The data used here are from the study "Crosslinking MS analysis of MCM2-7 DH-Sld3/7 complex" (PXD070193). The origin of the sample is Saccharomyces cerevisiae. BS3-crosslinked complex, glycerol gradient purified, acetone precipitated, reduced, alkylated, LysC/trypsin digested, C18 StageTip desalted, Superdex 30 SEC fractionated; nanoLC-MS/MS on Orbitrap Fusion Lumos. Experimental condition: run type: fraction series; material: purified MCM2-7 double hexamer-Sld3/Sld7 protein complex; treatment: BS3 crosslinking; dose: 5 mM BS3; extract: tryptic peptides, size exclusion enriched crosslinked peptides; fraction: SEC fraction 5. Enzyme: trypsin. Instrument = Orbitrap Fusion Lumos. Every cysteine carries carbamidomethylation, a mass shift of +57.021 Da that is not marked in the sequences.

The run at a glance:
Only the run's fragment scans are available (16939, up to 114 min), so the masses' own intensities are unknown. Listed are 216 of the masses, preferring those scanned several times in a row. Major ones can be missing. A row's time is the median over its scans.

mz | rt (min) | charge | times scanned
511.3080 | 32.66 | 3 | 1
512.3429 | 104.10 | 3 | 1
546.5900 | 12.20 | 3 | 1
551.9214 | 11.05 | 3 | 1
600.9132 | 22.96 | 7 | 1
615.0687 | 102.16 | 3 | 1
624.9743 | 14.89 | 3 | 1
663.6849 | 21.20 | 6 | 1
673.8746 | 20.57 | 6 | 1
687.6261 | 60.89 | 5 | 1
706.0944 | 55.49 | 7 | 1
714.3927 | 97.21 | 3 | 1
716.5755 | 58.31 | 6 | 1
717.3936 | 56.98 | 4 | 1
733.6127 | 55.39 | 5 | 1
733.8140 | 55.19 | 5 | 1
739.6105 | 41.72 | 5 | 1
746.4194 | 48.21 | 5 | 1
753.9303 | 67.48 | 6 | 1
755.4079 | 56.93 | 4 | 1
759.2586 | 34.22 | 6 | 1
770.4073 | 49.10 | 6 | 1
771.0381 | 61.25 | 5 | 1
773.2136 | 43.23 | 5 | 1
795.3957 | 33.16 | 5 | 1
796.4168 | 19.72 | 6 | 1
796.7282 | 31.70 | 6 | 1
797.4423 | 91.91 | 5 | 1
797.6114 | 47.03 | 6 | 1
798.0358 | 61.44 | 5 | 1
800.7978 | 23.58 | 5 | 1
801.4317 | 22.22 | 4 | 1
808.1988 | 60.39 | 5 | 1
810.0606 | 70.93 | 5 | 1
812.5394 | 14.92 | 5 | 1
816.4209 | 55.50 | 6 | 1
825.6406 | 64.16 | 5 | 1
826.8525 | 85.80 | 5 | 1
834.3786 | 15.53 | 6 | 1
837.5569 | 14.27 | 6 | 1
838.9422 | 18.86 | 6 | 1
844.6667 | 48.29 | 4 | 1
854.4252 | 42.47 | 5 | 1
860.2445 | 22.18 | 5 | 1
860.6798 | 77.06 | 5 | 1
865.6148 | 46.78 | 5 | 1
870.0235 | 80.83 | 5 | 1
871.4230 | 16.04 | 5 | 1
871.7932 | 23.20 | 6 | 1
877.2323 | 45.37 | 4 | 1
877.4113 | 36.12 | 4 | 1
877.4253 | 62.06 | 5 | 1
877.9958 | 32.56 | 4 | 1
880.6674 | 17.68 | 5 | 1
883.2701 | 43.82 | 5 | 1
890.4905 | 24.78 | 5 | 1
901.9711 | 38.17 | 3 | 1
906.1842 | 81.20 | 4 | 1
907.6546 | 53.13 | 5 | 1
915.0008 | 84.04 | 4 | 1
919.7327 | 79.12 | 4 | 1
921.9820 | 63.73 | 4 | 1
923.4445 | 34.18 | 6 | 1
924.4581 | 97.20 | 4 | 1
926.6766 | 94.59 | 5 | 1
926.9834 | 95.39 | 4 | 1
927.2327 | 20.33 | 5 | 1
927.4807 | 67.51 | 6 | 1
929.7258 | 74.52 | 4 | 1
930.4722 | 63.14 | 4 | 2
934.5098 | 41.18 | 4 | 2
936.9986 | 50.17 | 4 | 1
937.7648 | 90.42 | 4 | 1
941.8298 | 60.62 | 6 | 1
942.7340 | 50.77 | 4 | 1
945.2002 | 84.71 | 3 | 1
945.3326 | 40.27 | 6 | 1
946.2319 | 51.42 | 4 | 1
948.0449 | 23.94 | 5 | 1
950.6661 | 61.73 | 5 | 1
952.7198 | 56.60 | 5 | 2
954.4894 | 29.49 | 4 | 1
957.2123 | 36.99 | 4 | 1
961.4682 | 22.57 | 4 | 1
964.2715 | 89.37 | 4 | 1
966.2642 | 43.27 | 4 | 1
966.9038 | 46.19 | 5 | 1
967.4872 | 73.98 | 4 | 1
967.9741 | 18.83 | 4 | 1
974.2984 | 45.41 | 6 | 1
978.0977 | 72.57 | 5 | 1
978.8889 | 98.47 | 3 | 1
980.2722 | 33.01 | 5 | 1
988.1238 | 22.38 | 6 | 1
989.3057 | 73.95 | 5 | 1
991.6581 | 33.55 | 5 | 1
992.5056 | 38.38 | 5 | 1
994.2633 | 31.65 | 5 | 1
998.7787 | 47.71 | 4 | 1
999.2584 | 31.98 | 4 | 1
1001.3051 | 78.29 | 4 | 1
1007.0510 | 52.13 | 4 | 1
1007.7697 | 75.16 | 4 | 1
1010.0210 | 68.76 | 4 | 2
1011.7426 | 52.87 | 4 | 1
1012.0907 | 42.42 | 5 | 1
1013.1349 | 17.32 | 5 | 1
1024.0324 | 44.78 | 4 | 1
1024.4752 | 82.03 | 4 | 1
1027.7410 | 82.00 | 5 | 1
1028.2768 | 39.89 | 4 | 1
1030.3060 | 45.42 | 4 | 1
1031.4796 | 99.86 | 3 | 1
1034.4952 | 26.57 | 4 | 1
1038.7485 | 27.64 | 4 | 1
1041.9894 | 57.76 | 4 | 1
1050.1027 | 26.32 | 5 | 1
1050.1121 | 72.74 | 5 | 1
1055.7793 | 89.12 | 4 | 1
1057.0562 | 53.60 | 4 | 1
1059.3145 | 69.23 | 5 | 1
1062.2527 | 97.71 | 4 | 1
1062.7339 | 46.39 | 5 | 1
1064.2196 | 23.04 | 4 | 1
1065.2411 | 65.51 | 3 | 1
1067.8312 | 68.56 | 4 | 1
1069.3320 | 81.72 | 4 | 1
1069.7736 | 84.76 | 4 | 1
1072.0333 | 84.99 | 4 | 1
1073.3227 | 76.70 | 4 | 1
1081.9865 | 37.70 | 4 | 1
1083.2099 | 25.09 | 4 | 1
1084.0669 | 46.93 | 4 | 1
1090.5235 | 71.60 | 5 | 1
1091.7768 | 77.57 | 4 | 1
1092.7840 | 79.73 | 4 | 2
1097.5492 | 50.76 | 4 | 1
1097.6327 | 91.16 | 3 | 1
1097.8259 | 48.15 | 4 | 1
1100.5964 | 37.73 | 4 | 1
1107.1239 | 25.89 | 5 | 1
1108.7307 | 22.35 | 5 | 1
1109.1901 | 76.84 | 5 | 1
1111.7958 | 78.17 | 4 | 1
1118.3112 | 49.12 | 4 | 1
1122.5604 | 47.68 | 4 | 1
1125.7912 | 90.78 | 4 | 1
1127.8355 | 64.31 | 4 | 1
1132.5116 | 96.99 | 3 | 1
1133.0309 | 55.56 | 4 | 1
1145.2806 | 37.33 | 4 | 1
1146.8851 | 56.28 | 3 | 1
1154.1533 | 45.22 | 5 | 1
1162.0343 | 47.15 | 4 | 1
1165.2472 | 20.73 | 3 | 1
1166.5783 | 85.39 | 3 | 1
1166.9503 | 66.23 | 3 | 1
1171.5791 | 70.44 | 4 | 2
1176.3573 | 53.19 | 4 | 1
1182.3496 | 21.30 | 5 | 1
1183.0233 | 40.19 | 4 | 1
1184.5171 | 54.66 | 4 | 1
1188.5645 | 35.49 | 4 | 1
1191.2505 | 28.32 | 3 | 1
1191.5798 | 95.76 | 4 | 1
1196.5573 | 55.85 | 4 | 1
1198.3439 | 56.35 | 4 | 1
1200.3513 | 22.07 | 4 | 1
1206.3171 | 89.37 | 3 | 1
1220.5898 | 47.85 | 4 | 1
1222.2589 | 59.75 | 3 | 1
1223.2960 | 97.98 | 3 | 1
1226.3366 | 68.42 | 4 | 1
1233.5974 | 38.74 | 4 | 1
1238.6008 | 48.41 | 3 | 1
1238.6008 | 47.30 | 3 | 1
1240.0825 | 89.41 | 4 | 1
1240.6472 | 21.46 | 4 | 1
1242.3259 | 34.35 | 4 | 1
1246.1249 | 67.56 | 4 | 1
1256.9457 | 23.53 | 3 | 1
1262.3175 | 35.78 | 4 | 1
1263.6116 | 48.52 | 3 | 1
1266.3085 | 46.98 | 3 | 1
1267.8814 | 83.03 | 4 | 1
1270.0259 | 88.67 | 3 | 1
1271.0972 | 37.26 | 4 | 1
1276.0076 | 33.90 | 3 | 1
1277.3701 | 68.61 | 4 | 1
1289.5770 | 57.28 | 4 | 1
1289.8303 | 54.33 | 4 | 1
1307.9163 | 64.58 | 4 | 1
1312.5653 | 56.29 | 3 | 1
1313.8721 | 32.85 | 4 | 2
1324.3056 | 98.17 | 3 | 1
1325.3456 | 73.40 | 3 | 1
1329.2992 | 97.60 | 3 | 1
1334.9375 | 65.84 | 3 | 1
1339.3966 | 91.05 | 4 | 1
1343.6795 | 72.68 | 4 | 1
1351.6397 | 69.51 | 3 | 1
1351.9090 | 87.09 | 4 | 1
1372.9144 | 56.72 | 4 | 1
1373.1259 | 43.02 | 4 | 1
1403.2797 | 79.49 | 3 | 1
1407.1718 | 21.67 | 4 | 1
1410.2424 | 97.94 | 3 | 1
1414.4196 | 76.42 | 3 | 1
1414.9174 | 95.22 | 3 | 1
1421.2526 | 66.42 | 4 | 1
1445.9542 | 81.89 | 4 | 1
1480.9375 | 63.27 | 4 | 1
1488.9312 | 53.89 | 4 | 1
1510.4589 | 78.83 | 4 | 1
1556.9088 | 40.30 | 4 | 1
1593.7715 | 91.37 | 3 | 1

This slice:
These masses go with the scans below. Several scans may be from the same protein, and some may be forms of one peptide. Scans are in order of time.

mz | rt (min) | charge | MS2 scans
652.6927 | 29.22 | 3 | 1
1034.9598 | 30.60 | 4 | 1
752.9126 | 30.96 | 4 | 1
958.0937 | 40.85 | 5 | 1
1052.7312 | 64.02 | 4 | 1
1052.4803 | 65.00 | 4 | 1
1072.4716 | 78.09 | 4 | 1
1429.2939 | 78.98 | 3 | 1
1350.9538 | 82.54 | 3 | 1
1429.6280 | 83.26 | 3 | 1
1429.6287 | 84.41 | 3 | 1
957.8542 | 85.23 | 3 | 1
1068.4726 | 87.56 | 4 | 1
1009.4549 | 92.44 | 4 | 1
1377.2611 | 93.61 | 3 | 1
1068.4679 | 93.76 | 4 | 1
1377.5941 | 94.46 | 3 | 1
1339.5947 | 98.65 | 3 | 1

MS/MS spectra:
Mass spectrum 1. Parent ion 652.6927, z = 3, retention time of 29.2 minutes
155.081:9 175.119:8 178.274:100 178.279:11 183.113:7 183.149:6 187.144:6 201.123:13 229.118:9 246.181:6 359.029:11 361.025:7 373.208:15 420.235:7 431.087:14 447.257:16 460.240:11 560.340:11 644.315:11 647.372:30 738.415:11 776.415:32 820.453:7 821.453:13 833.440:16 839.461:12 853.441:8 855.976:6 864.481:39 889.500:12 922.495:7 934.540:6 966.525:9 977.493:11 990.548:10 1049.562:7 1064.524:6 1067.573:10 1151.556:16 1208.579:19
Explained peaks:
246.181,y2
447.257,y4
560.340,y5
647.372,y6
776.415,y7
889.500,y8
990.548,y9
864.481,y15(2+)
229.118,b2
853.441,b7
966.525,b8
1067.573,b9
1049.562,b9-18
201.123,a2
738.415,internal PLREEL
Top candidate: IDPLREELTLESLSNVK
Estimated confidence: 99%
Next best: -

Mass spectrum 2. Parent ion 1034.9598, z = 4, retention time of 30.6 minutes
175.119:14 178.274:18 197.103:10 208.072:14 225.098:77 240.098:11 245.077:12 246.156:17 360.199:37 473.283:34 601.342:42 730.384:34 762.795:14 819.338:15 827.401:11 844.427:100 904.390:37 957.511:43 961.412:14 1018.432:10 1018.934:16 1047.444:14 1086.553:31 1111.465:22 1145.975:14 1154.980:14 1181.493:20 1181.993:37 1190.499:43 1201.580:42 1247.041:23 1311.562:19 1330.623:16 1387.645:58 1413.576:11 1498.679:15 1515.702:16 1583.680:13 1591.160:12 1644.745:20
Explained peaks:
175.119,y1
246.156,y2
360.199,y3
473.283,y4
601.342,y5
730.384,y6
844.427,y7
957.511,y8
1086.553,y9
1201.580,y10
1330.623,y11
1387.645,y12
1515.702,y13
1644.745,y14
225.098,b2
762.795,b13(2+)
819.338,b14(2+)
904.390,b15(2+)
961.412,b16(2+)
1018.432,b17(2+)
1111.465,b19(2+)
1154.980,b20(2+)
1190.499,b21(2+)
1247.041,b22(2+)
1311.562,b23(2+)
827.401,y7-17
1498.679,y13-17
1145.975,b20-18(2+)
1181.493,b21-18(2+)
1181.993,b21-17(2+)
197.103,a2
245.077,internal DE
1018.934,b17(2+) M+1
Top candidate: SHPENDEDREGEELK(ac)NNGESAIEQGEDEINEQLNAR
Estimated confidence: 90%
Next best: -

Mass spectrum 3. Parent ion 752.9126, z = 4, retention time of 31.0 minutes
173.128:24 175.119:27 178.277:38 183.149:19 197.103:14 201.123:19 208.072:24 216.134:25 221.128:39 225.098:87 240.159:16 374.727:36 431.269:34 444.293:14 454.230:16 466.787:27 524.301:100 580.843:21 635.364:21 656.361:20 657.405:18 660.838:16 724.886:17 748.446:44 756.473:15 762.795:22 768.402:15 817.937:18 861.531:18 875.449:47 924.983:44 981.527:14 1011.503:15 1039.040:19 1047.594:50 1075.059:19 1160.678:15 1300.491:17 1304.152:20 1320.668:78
Explained peaks:
1320.668,y12
660.838,y12(2+)
724.886,y13(2+)
768.402,y14(2+)
817.937,y15(2+)
875.449,y16(2+)
924.983,y17(2+)
981.527,y18(2+)
1039.040,y19(2+)
635.364,b5
748.446,b6
374.727,b6(2+)
861.531,b7
431.269,b7(2+)
466.787,b8(2+)
1047.594,b9
524.301,b9(2+)
1160.678,b10
580.843,b10(2+)
173.128,internal VT-28
201.123,internal VT
216.134,internal SK
Top candidate: HREVILLADLVDVSKPGEEVEVTGIYK
Estimated confidence: 90%
Next best: -

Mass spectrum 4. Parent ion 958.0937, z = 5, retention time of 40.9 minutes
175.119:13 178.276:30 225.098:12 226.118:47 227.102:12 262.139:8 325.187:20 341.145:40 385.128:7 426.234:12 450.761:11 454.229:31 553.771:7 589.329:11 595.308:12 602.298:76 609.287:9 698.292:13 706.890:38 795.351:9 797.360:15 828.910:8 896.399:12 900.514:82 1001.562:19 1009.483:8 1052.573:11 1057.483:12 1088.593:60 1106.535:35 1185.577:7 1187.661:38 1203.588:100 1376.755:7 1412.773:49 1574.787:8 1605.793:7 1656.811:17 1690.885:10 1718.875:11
Explained peaks: no ion series assigned
Top candidate: no confident match

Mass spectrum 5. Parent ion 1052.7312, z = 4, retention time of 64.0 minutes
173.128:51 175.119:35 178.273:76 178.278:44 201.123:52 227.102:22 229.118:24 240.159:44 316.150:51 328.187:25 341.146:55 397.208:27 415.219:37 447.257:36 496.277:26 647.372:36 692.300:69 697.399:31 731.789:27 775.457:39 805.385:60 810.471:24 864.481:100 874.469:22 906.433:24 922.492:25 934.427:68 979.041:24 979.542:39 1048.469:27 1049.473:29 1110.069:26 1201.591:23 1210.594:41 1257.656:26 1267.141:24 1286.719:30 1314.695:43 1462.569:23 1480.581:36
Explained peaks:
447.257,y4
647.372,y6
864.481,y15(2+)
1210.594,y21(2+)
1267.141,y22(2+)
692.300,b5
805.385,b6
934.427,b7
1048.469,b8
1201.591,y21-18(2+)
1462.569,b12-98
731.789,b12-98(2+)
906.433,a7
316.150,internal LSD
1049.473,b8 M+1
Top candidate: RQYEDLENS(ph)DDDLLSDM(ox)DIDPLREELTLESLSNVK via the M+2 peak
Estimated confidence: 85%
Next best: -

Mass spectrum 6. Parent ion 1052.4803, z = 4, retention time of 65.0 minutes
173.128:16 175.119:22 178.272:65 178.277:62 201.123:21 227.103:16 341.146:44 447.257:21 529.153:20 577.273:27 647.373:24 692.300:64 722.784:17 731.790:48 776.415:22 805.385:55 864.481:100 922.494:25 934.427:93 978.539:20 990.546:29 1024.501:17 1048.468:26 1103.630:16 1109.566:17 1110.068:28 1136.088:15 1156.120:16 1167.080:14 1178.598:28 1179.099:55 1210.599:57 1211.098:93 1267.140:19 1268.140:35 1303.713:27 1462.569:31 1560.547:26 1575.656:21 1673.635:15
Explained peaks:
447.257,y4
647.373,y6
776.415,y7
990.546,y9
1103.630,y10
864.481,y15(2+)
978.539,y17(2+)
1109.566,y19(2+)
1167.080,y20(2+)
1210.599,y21(2+)
1267.140,y22(2+)
577.273,b4
692.300,b5
805.385,b6
934.427,b7
1048.468,b8
1560.547,b12
1673.635,b13
1178.598,y21-64(2+)
1462.569,b12-98
731.790,b12-98(2+)
1575.656,b13-98
173.128,internal LS-28
201.123,internal LS
1110.068,y19(2+) M+1
1179.099,y21-64(2+) M+1
1211.098,y21(2+) M+1
Top candidate: RQYEDLENS(ph)DDDLLSDM(ox)DIDPLREELTLESLSNVK via the M+1 peak
Estimated confidence: 99%
Next best: -

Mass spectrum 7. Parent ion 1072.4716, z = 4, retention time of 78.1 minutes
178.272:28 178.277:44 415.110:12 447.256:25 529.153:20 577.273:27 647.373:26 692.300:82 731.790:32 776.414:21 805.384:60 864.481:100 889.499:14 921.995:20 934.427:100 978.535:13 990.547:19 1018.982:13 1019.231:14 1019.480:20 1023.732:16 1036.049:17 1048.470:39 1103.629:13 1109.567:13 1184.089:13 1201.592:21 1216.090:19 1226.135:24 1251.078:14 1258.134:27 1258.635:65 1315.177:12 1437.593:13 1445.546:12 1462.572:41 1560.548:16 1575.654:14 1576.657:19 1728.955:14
Explained peaks:
447.256,y4
647.373,y6
776.414,y7
889.499,y8
990.547,y9
1103.629,y10
864.481,y15(2+)
921.995,y16(2+)
978.535,y17(2+)
1036.049,y18(2+)
1109.567,y19(2+)
577.273,b4
692.300,b5
805.384,b6
934.427,b7
1048.470,b8
1560.548,b12
1201.592,y21-98(2+)
1258.134,y22-98(2+)
1462.572,b12-98
731.790,b12-98(2+)
1575.654,b13-98
1258.635,y22-98(2+) M+1
1576.657,b13-98 M+1
Top candidate: RQYEDLENS(ph)DDDLLS(ph)DM(ox)DIDPLREELTLESLSNVK via the M+1 peak
Estimated confidence: 99%
Next best: -

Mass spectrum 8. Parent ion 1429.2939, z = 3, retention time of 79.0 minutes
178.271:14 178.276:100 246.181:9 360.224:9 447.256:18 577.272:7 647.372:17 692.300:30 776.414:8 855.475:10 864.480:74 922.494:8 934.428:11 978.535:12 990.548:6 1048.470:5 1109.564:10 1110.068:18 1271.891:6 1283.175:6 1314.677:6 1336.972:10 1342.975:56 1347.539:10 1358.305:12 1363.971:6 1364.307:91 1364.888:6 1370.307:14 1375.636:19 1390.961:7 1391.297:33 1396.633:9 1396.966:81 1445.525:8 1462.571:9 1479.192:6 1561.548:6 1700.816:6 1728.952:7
Compared with scan 1, this peptide measures about 2329.80 Da heavier. Recurring here: scan 1's y2, y4, y6, y7, y9 and y15(2+).
Explained peaks:
246.181,y2
360.224,y3
447.256,y4
647.372,y6
776.414,y7
990.548,y9
864.480,y15(2+)
978.535,y17(2+)
1109.564,y19(2+)
577.272,b4
692.300,b5
934.428,b7
1048.470,b8
1445.525,b11
855.475,y15-18(2+)
1314.677,y23-98(2+)
1347.539,b11-98
1462.571,b12-98
1396.633,prec-98(3+)
1110.068,y19(2+) M+1
Top candidate: RQYEDLENS(ph)DDDLLS(ph)DM(ox)DIDPLREELTLESLSNVK
Estimated confidence: 90%
Next best: -

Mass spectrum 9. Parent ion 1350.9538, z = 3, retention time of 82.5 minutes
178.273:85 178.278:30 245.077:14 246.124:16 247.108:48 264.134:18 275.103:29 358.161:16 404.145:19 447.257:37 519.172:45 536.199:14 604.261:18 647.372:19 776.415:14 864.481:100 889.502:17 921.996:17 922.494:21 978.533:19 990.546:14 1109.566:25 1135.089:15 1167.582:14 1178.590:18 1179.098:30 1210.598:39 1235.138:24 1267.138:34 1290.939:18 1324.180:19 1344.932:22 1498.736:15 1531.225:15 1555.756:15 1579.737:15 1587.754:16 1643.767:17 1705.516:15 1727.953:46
Explained peaks:
447.257,y4
647.372,y6
776.415,y7
889.502,y8
990.546,y9
1727.953,y15
864.481,y15(2+)
921.996,y16(2+)
978.533,y17(2+)
1109.566,y19(2+)
1210.598,y21(2+)
1267.138,y22(2+)
536.199,b4
1178.590,y21-64(2+)
1235.138,y22-64(2+)
1587.754,y28-98(2+)
275.103,b2-17
404.145,b3-17
519.172,b4-17
264.134,a2
1344.932,prec-17(3+)
245.077,internal ED
358.161,internal EDL
922.494,y16(2+) M+1
1179.098,y21-64(2+) M+1
Top candidate: QYEDLENS(ph)DDDLLSDM(ox)DIDPLREELTLESLSNVK via the M+1 peak
Estimated confidence: 85%
Next best: -

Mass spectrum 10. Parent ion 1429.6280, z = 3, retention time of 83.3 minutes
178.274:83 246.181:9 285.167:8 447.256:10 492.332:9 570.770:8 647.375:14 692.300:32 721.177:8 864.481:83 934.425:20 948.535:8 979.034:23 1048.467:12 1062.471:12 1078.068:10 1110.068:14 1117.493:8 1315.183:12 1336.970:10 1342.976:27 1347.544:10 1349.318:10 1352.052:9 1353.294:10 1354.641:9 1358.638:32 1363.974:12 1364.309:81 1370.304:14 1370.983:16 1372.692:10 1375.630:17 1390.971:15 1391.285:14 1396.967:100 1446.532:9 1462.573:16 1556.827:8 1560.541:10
Explained peaks:
246.181,y2
447.256,y4
647.375,y6
864.481,y15(2+)
285.167,b2
692.300,b5
934.425,b7
1048.467,b8
1560.541,b12
1117.493,b9-98
1347.544,b11-98
1462.573,b12-98
Top candidate: RQYEDLENS(ph)DDDLLS(ph)DM(ox)DIDPLREELTLESLSNVK via the M+1 peak
Estimated confidence: 90%
Next best: -

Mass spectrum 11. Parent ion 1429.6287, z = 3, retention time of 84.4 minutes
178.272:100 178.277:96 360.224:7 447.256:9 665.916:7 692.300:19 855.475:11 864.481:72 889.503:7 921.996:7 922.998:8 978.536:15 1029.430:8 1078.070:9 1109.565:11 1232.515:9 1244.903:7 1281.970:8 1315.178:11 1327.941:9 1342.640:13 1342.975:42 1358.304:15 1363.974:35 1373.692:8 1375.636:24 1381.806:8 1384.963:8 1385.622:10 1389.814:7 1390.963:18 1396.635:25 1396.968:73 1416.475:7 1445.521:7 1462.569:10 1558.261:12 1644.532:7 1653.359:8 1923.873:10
Explained peaks:
360.224,y3
447.256,y4
889.503,y8
864.481,y15(2+)
921.996,y16(2+)
978.536,y17(2+)
1109.565,y19(2+)
692.300,b5
1445.521,b11
855.475,y15-18(2+)
1232.515,b10-98
1462.569,b12-98
1396.635,prec-98(3+)
1396.968,prec-98(3+) M+1
Top candidate: RQYEDLENS(ph)DDDLLS(ph)DM(ox)DIDPLREELTLESLSNVK via the M+1 peak
Estimated confidence: 90%
Next best: -

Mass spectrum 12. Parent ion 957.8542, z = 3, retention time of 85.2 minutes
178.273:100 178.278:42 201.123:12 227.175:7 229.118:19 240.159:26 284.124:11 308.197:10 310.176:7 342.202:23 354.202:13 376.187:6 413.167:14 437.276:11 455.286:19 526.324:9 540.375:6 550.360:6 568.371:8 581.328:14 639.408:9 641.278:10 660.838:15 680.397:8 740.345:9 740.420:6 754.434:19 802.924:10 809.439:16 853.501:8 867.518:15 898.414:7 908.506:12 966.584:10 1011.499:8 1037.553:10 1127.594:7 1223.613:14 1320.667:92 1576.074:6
Explained peaks:
310.176,y2
581.328,y5
680.397,y6
809.439,y7
908.506,y8
1037.553,y9
1223.613,y11
1320.667,y12
660.838,y12(2+)
853.501,b16(2+)
284.124,internal PGE
342.202,internal EVI
413.167,internal PGEE
455.286,internal EVIL
641.278,internal PGEEVE
Top candidate: REVILLADLVDVSKPGEEVEVTGIYK
Estimated confidence: 90%
Next best: -

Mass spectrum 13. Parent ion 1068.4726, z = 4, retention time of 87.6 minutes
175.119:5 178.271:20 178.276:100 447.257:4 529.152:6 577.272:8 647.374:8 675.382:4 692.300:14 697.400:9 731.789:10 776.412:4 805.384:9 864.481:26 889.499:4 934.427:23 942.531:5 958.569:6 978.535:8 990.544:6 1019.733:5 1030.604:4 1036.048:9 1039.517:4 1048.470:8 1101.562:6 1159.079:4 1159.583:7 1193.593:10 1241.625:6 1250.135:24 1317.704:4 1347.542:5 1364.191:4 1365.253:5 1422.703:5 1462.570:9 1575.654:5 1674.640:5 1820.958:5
Explained peaks:
447.257,y4
647.374,y6
776.412,y7
889.499,y8
990.544,y9
864.481,y15(2+)
978.535,y17(2+)
1036.048,y18(2+)
1101.562,y19(2+)
1159.079,y20(2+)
577.272,b4
692.300,b5
805.384,b6
934.427,b7
1048.470,b8
1193.593,y21-98(2+)
1250.135,y22-98(2+)
1364.191,y24-98(2+)
1347.542,b11-98
1462.570,b12-98
731.789,b12-98(2+)
1575.654,b13-98
1159.583,y20(2+) M+1
Top candidate: RQYEDLENS(ph)DDDLLS(ph)DMDIDPLREELTLESLSNVK via the M+1 peak
Estimated confidence: 99%
Next best: -

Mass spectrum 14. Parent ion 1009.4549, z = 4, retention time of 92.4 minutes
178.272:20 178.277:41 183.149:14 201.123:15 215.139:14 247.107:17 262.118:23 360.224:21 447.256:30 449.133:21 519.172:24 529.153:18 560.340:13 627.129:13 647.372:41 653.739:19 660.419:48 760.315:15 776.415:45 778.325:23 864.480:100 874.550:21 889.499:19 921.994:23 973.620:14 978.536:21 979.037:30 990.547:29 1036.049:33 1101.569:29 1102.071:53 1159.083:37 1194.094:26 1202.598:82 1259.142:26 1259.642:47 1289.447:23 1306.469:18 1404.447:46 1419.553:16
Explained peaks:
360.224,y3
447.256,y4
560.340,y5
647.372,y6
776.415,y7
889.499,y8
990.547,y9
864.480,y15(2+)
921.994,y16(2+)
978.536,y17(2+)
1036.049,y18(2+)
1101.569,y19(2+)
1159.083,y20(2+)
1202.598,y21(2+)
1259.142,y22(2+)
778.325,b6
1404.447,b11
1194.094,y21-17(2+)
519.172,b4-17
760.315,b6-18
1306.469,b11-98
1419.553,b12-98
201.123,internal LS
215.139,internal LT
449.133,internal SDMD
979.037,y17(2+) M+1
1102.071,y19(2+) M+1
1259.642,y22(2+) M+1
Top candidate: QYEDLENS(ph)DDDLLSDMDIDPLREELTLESLSNVK via the M+1 peak
Estimated confidence: 99%
Next best: -

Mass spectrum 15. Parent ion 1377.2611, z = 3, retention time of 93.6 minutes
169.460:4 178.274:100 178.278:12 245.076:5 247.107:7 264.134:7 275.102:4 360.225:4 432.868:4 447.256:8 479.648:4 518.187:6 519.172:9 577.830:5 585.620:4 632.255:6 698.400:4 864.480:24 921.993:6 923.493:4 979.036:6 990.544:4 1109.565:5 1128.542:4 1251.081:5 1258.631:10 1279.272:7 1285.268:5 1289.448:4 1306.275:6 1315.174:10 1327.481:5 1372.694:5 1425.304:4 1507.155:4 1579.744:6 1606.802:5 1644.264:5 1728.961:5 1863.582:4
Compared with scan 8, this peptide measures about 156.10 Da lighter. Shared peaks include scan 8's y3, y4, y9, y15(2+) and y19(2+).
Explained peaks:
360.225,y3
447.256,y4
990.544,y9
864.480,y15(2+)
921.993,y16(2+)
1109.565,y19(2+)
275.102,b2-17
518.187,b4-18
519.172,b4-17
632.255,b5-17
264.134,a2
Top candidate: QYEDLENS(ph)DDDLLS(ph)DM(ox)DIDPLREELTLESLSNVK
Estimated confidence: 60%
Next best: -

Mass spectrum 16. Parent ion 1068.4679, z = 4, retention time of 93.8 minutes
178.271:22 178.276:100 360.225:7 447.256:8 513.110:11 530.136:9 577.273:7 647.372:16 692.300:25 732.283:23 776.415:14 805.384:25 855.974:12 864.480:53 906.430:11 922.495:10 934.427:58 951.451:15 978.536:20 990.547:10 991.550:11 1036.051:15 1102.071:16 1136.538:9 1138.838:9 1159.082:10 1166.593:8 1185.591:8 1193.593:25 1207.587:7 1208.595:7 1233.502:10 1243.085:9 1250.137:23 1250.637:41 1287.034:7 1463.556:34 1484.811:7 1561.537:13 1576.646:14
Relative to scan 8, the neutral mass is about 15.02 Da lighter. Recurring here: that scan's b7, y3, y4, y6, y7, y9, y15(2+) and y17(2+).
Explained peaks:
360.225,y3
447.256,y4
647.372,y6
776.415,y7
990.547,y9
864.480,y15(2+)
978.536,y17(2+)
1036.051,y18(2+)
1159.082,y20(2+)
577.273,b4
692.300,b5
805.384,b6
934.427,b7
1561.537,b12
855.974,y15-17(2+)
1193.593,y21-98(2+)
1250.137,y22-98(2+)
1233.502,b10-98
1463.556,b12-98
732.283,b12-98(2+)
1576.646,b13-98
906.430,a7
991.550,y9 M+1
1250.637,y22-98(2+) M+1
Top candidate: RQYEDLEN(deam)S(ph)DDDLLS(ph)DMDIDPLREELTLESLSNVK
Estimated confidence: 90%
Next best: -

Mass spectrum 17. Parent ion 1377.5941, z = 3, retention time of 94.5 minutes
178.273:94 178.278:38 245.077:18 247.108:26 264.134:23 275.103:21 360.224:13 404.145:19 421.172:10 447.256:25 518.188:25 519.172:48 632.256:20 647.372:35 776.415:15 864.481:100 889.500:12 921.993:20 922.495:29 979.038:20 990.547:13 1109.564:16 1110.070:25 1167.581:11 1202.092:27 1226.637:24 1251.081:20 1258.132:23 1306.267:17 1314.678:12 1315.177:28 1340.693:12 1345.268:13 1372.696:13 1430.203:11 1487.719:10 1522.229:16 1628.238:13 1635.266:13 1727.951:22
Explained peaks:
360.224,y3
447.256,y4
647.372,y6
776.415,y7
889.500,y8
990.547,y9
1727.951,y15
864.481,y15(2+)
921.993,y16(2+)
1109.564,y19(2+)
421.172,b3
1258.132,y22-98(2+)
1314.678,y23-98(2+)
275.103,b2-17
404.145,b3-17
518.188,b4-18
519.172,b4-17
632.256,b5-17
264.134,a2
245.077,internal ED
922.495,y16(2+) M+1
1110.070,y19(2+) M+1
1315.177,y23-98(2+) M+1
Top candidate: QYEDLENS(ph)DDDLLS(ph)DM(ox)DIDPLREELTLESLSNVK via the M+1 peak
Estimated confidence: 85%
Next best: -

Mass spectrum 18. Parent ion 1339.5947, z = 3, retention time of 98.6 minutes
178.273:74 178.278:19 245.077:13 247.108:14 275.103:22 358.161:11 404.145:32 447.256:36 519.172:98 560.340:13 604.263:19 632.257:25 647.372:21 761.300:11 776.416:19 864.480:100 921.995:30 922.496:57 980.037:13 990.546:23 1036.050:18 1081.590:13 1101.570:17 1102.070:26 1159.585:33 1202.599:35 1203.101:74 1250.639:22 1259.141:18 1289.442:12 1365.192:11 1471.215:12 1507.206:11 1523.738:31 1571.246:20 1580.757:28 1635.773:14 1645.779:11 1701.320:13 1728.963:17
Relative to scan 16, this peptide measures about 254.08 Da lighter. The peaks in common include scan 16's y4, y6, y7, y9, y15(2+) and y18(2+).
Explained peaks:
447.256,y4
560.340,y5
647.372,y6
776.416,y7
990.546,y9
864.480,y15(2+)
921.995,y16(2+)
1036.050,y18(2+)
1101.570,y19(2+)
1202.599,y21(2+)
1259.141,y22(2+)
275.103,b2
404.145,b3
519.172,b4
632.257,b5
761.300,b6
1250.639,y22-17(2+)
1289.442,b11-98
247.108,a2
604.263,a5
245.077,internal ED
358.161,internal EDL
922.496,y16(2+) M+1
1102.070,y19(2+) M+1
1203.101,y21(2+) M+1
Top candidate: (pyro)-QYEDLENS(ph)DDDLLSDMDIDPLREELTLESLSNVK
Estimated confidence: 99%
Next best: -

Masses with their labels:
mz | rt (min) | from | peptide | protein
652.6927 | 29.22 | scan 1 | IDPLREELTLESLSNVK | MCM2
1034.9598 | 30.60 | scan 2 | SHPENDEDREGEELK(ac)NNGESAIEQGEDEINEQLNAR | MCM2
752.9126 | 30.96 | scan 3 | HREVILLADLVDVSKPGEEVEVTGIYK | MCM2
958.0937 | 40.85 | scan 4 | unlabelled | -
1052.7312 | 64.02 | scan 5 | RQYEDLENS(ph)DDDLLSDM(ox)DIDPLREELTLESLSNVK via the M+2 peak | MCM2
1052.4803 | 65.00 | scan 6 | RQYEDLENS(ph)DDDLLSDM(ox)DIDPLREELTLESLSNVK via the M+1 peak | MCM2
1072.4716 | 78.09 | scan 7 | RQYEDLENS(ph)DDDLLS(ph)DM(ox)DIDPLREELTLESLSNVK via the M+1 peak | MCM2
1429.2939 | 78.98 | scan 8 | RQYEDLENS(ph)DDDLLS(ph)DM(ox)DIDPLREELTLESLSNVK | MCM2
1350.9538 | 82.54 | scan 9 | QYEDLENS(ph)DDDLLSDM(ox)DIDPLREELTLESLSNVK via the M+1 peak | MCM2
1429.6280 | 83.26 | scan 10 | RQYEDLENS(ph)DDDLLS(ph)DM(ox)DIDPLREELTLESLSNVK via the M+1 peak | MCM2
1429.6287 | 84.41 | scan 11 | RQYEDLENS(ph)DDDLLS(ph)DM(ox)DIDPLREELTLESLSNVK via the M+1 peak | MCM2
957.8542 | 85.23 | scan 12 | REVILLADLVDVSKPGEEVEVTGIYK | MCM2
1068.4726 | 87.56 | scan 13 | RQYEDLENS(ph)DDDLLS(ph)DMDIDPLREELTLESLSNVK via the M+1 peak | MCM2
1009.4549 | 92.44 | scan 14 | QYEDLENS(ph)DDDLLSDMDIDPLREELTLESLSNVK via the M+1 peak | MCM2
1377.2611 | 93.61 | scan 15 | QYEDLENS(ph)DDDLLS(ph)DM(ox)DIDPLREELTLESLSNVK (uncertain) | MCM2, if the peptide is right
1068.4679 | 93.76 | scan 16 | RQYEDLEN(deam)S(ph)DDDLLS(ph)DMDIDPLREELTLESLSNVK | MCM2
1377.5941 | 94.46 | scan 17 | QYEDLENS(ph)DDDLLS(ph)DM(ox)DIDPLREELTLESLSNVK via the M+1 peak | MCM2
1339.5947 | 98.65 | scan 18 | (pyro)-QYEDLENS(ph)DDDLLSDMDIDPLREELTLESLSNVK | MCM2

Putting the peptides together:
- Scans 1, 2, 3, 5, 6, 7, 8, 9, 10, 11, 12, 13, 14, 16, 17 and 18: 6 peptides of DNA replication licensing factor MCM2 (MCM2, P29469). These scans cover residues 156-190, 405-431 and 706-741 of its 868 residues. Scan 15 may belong here too.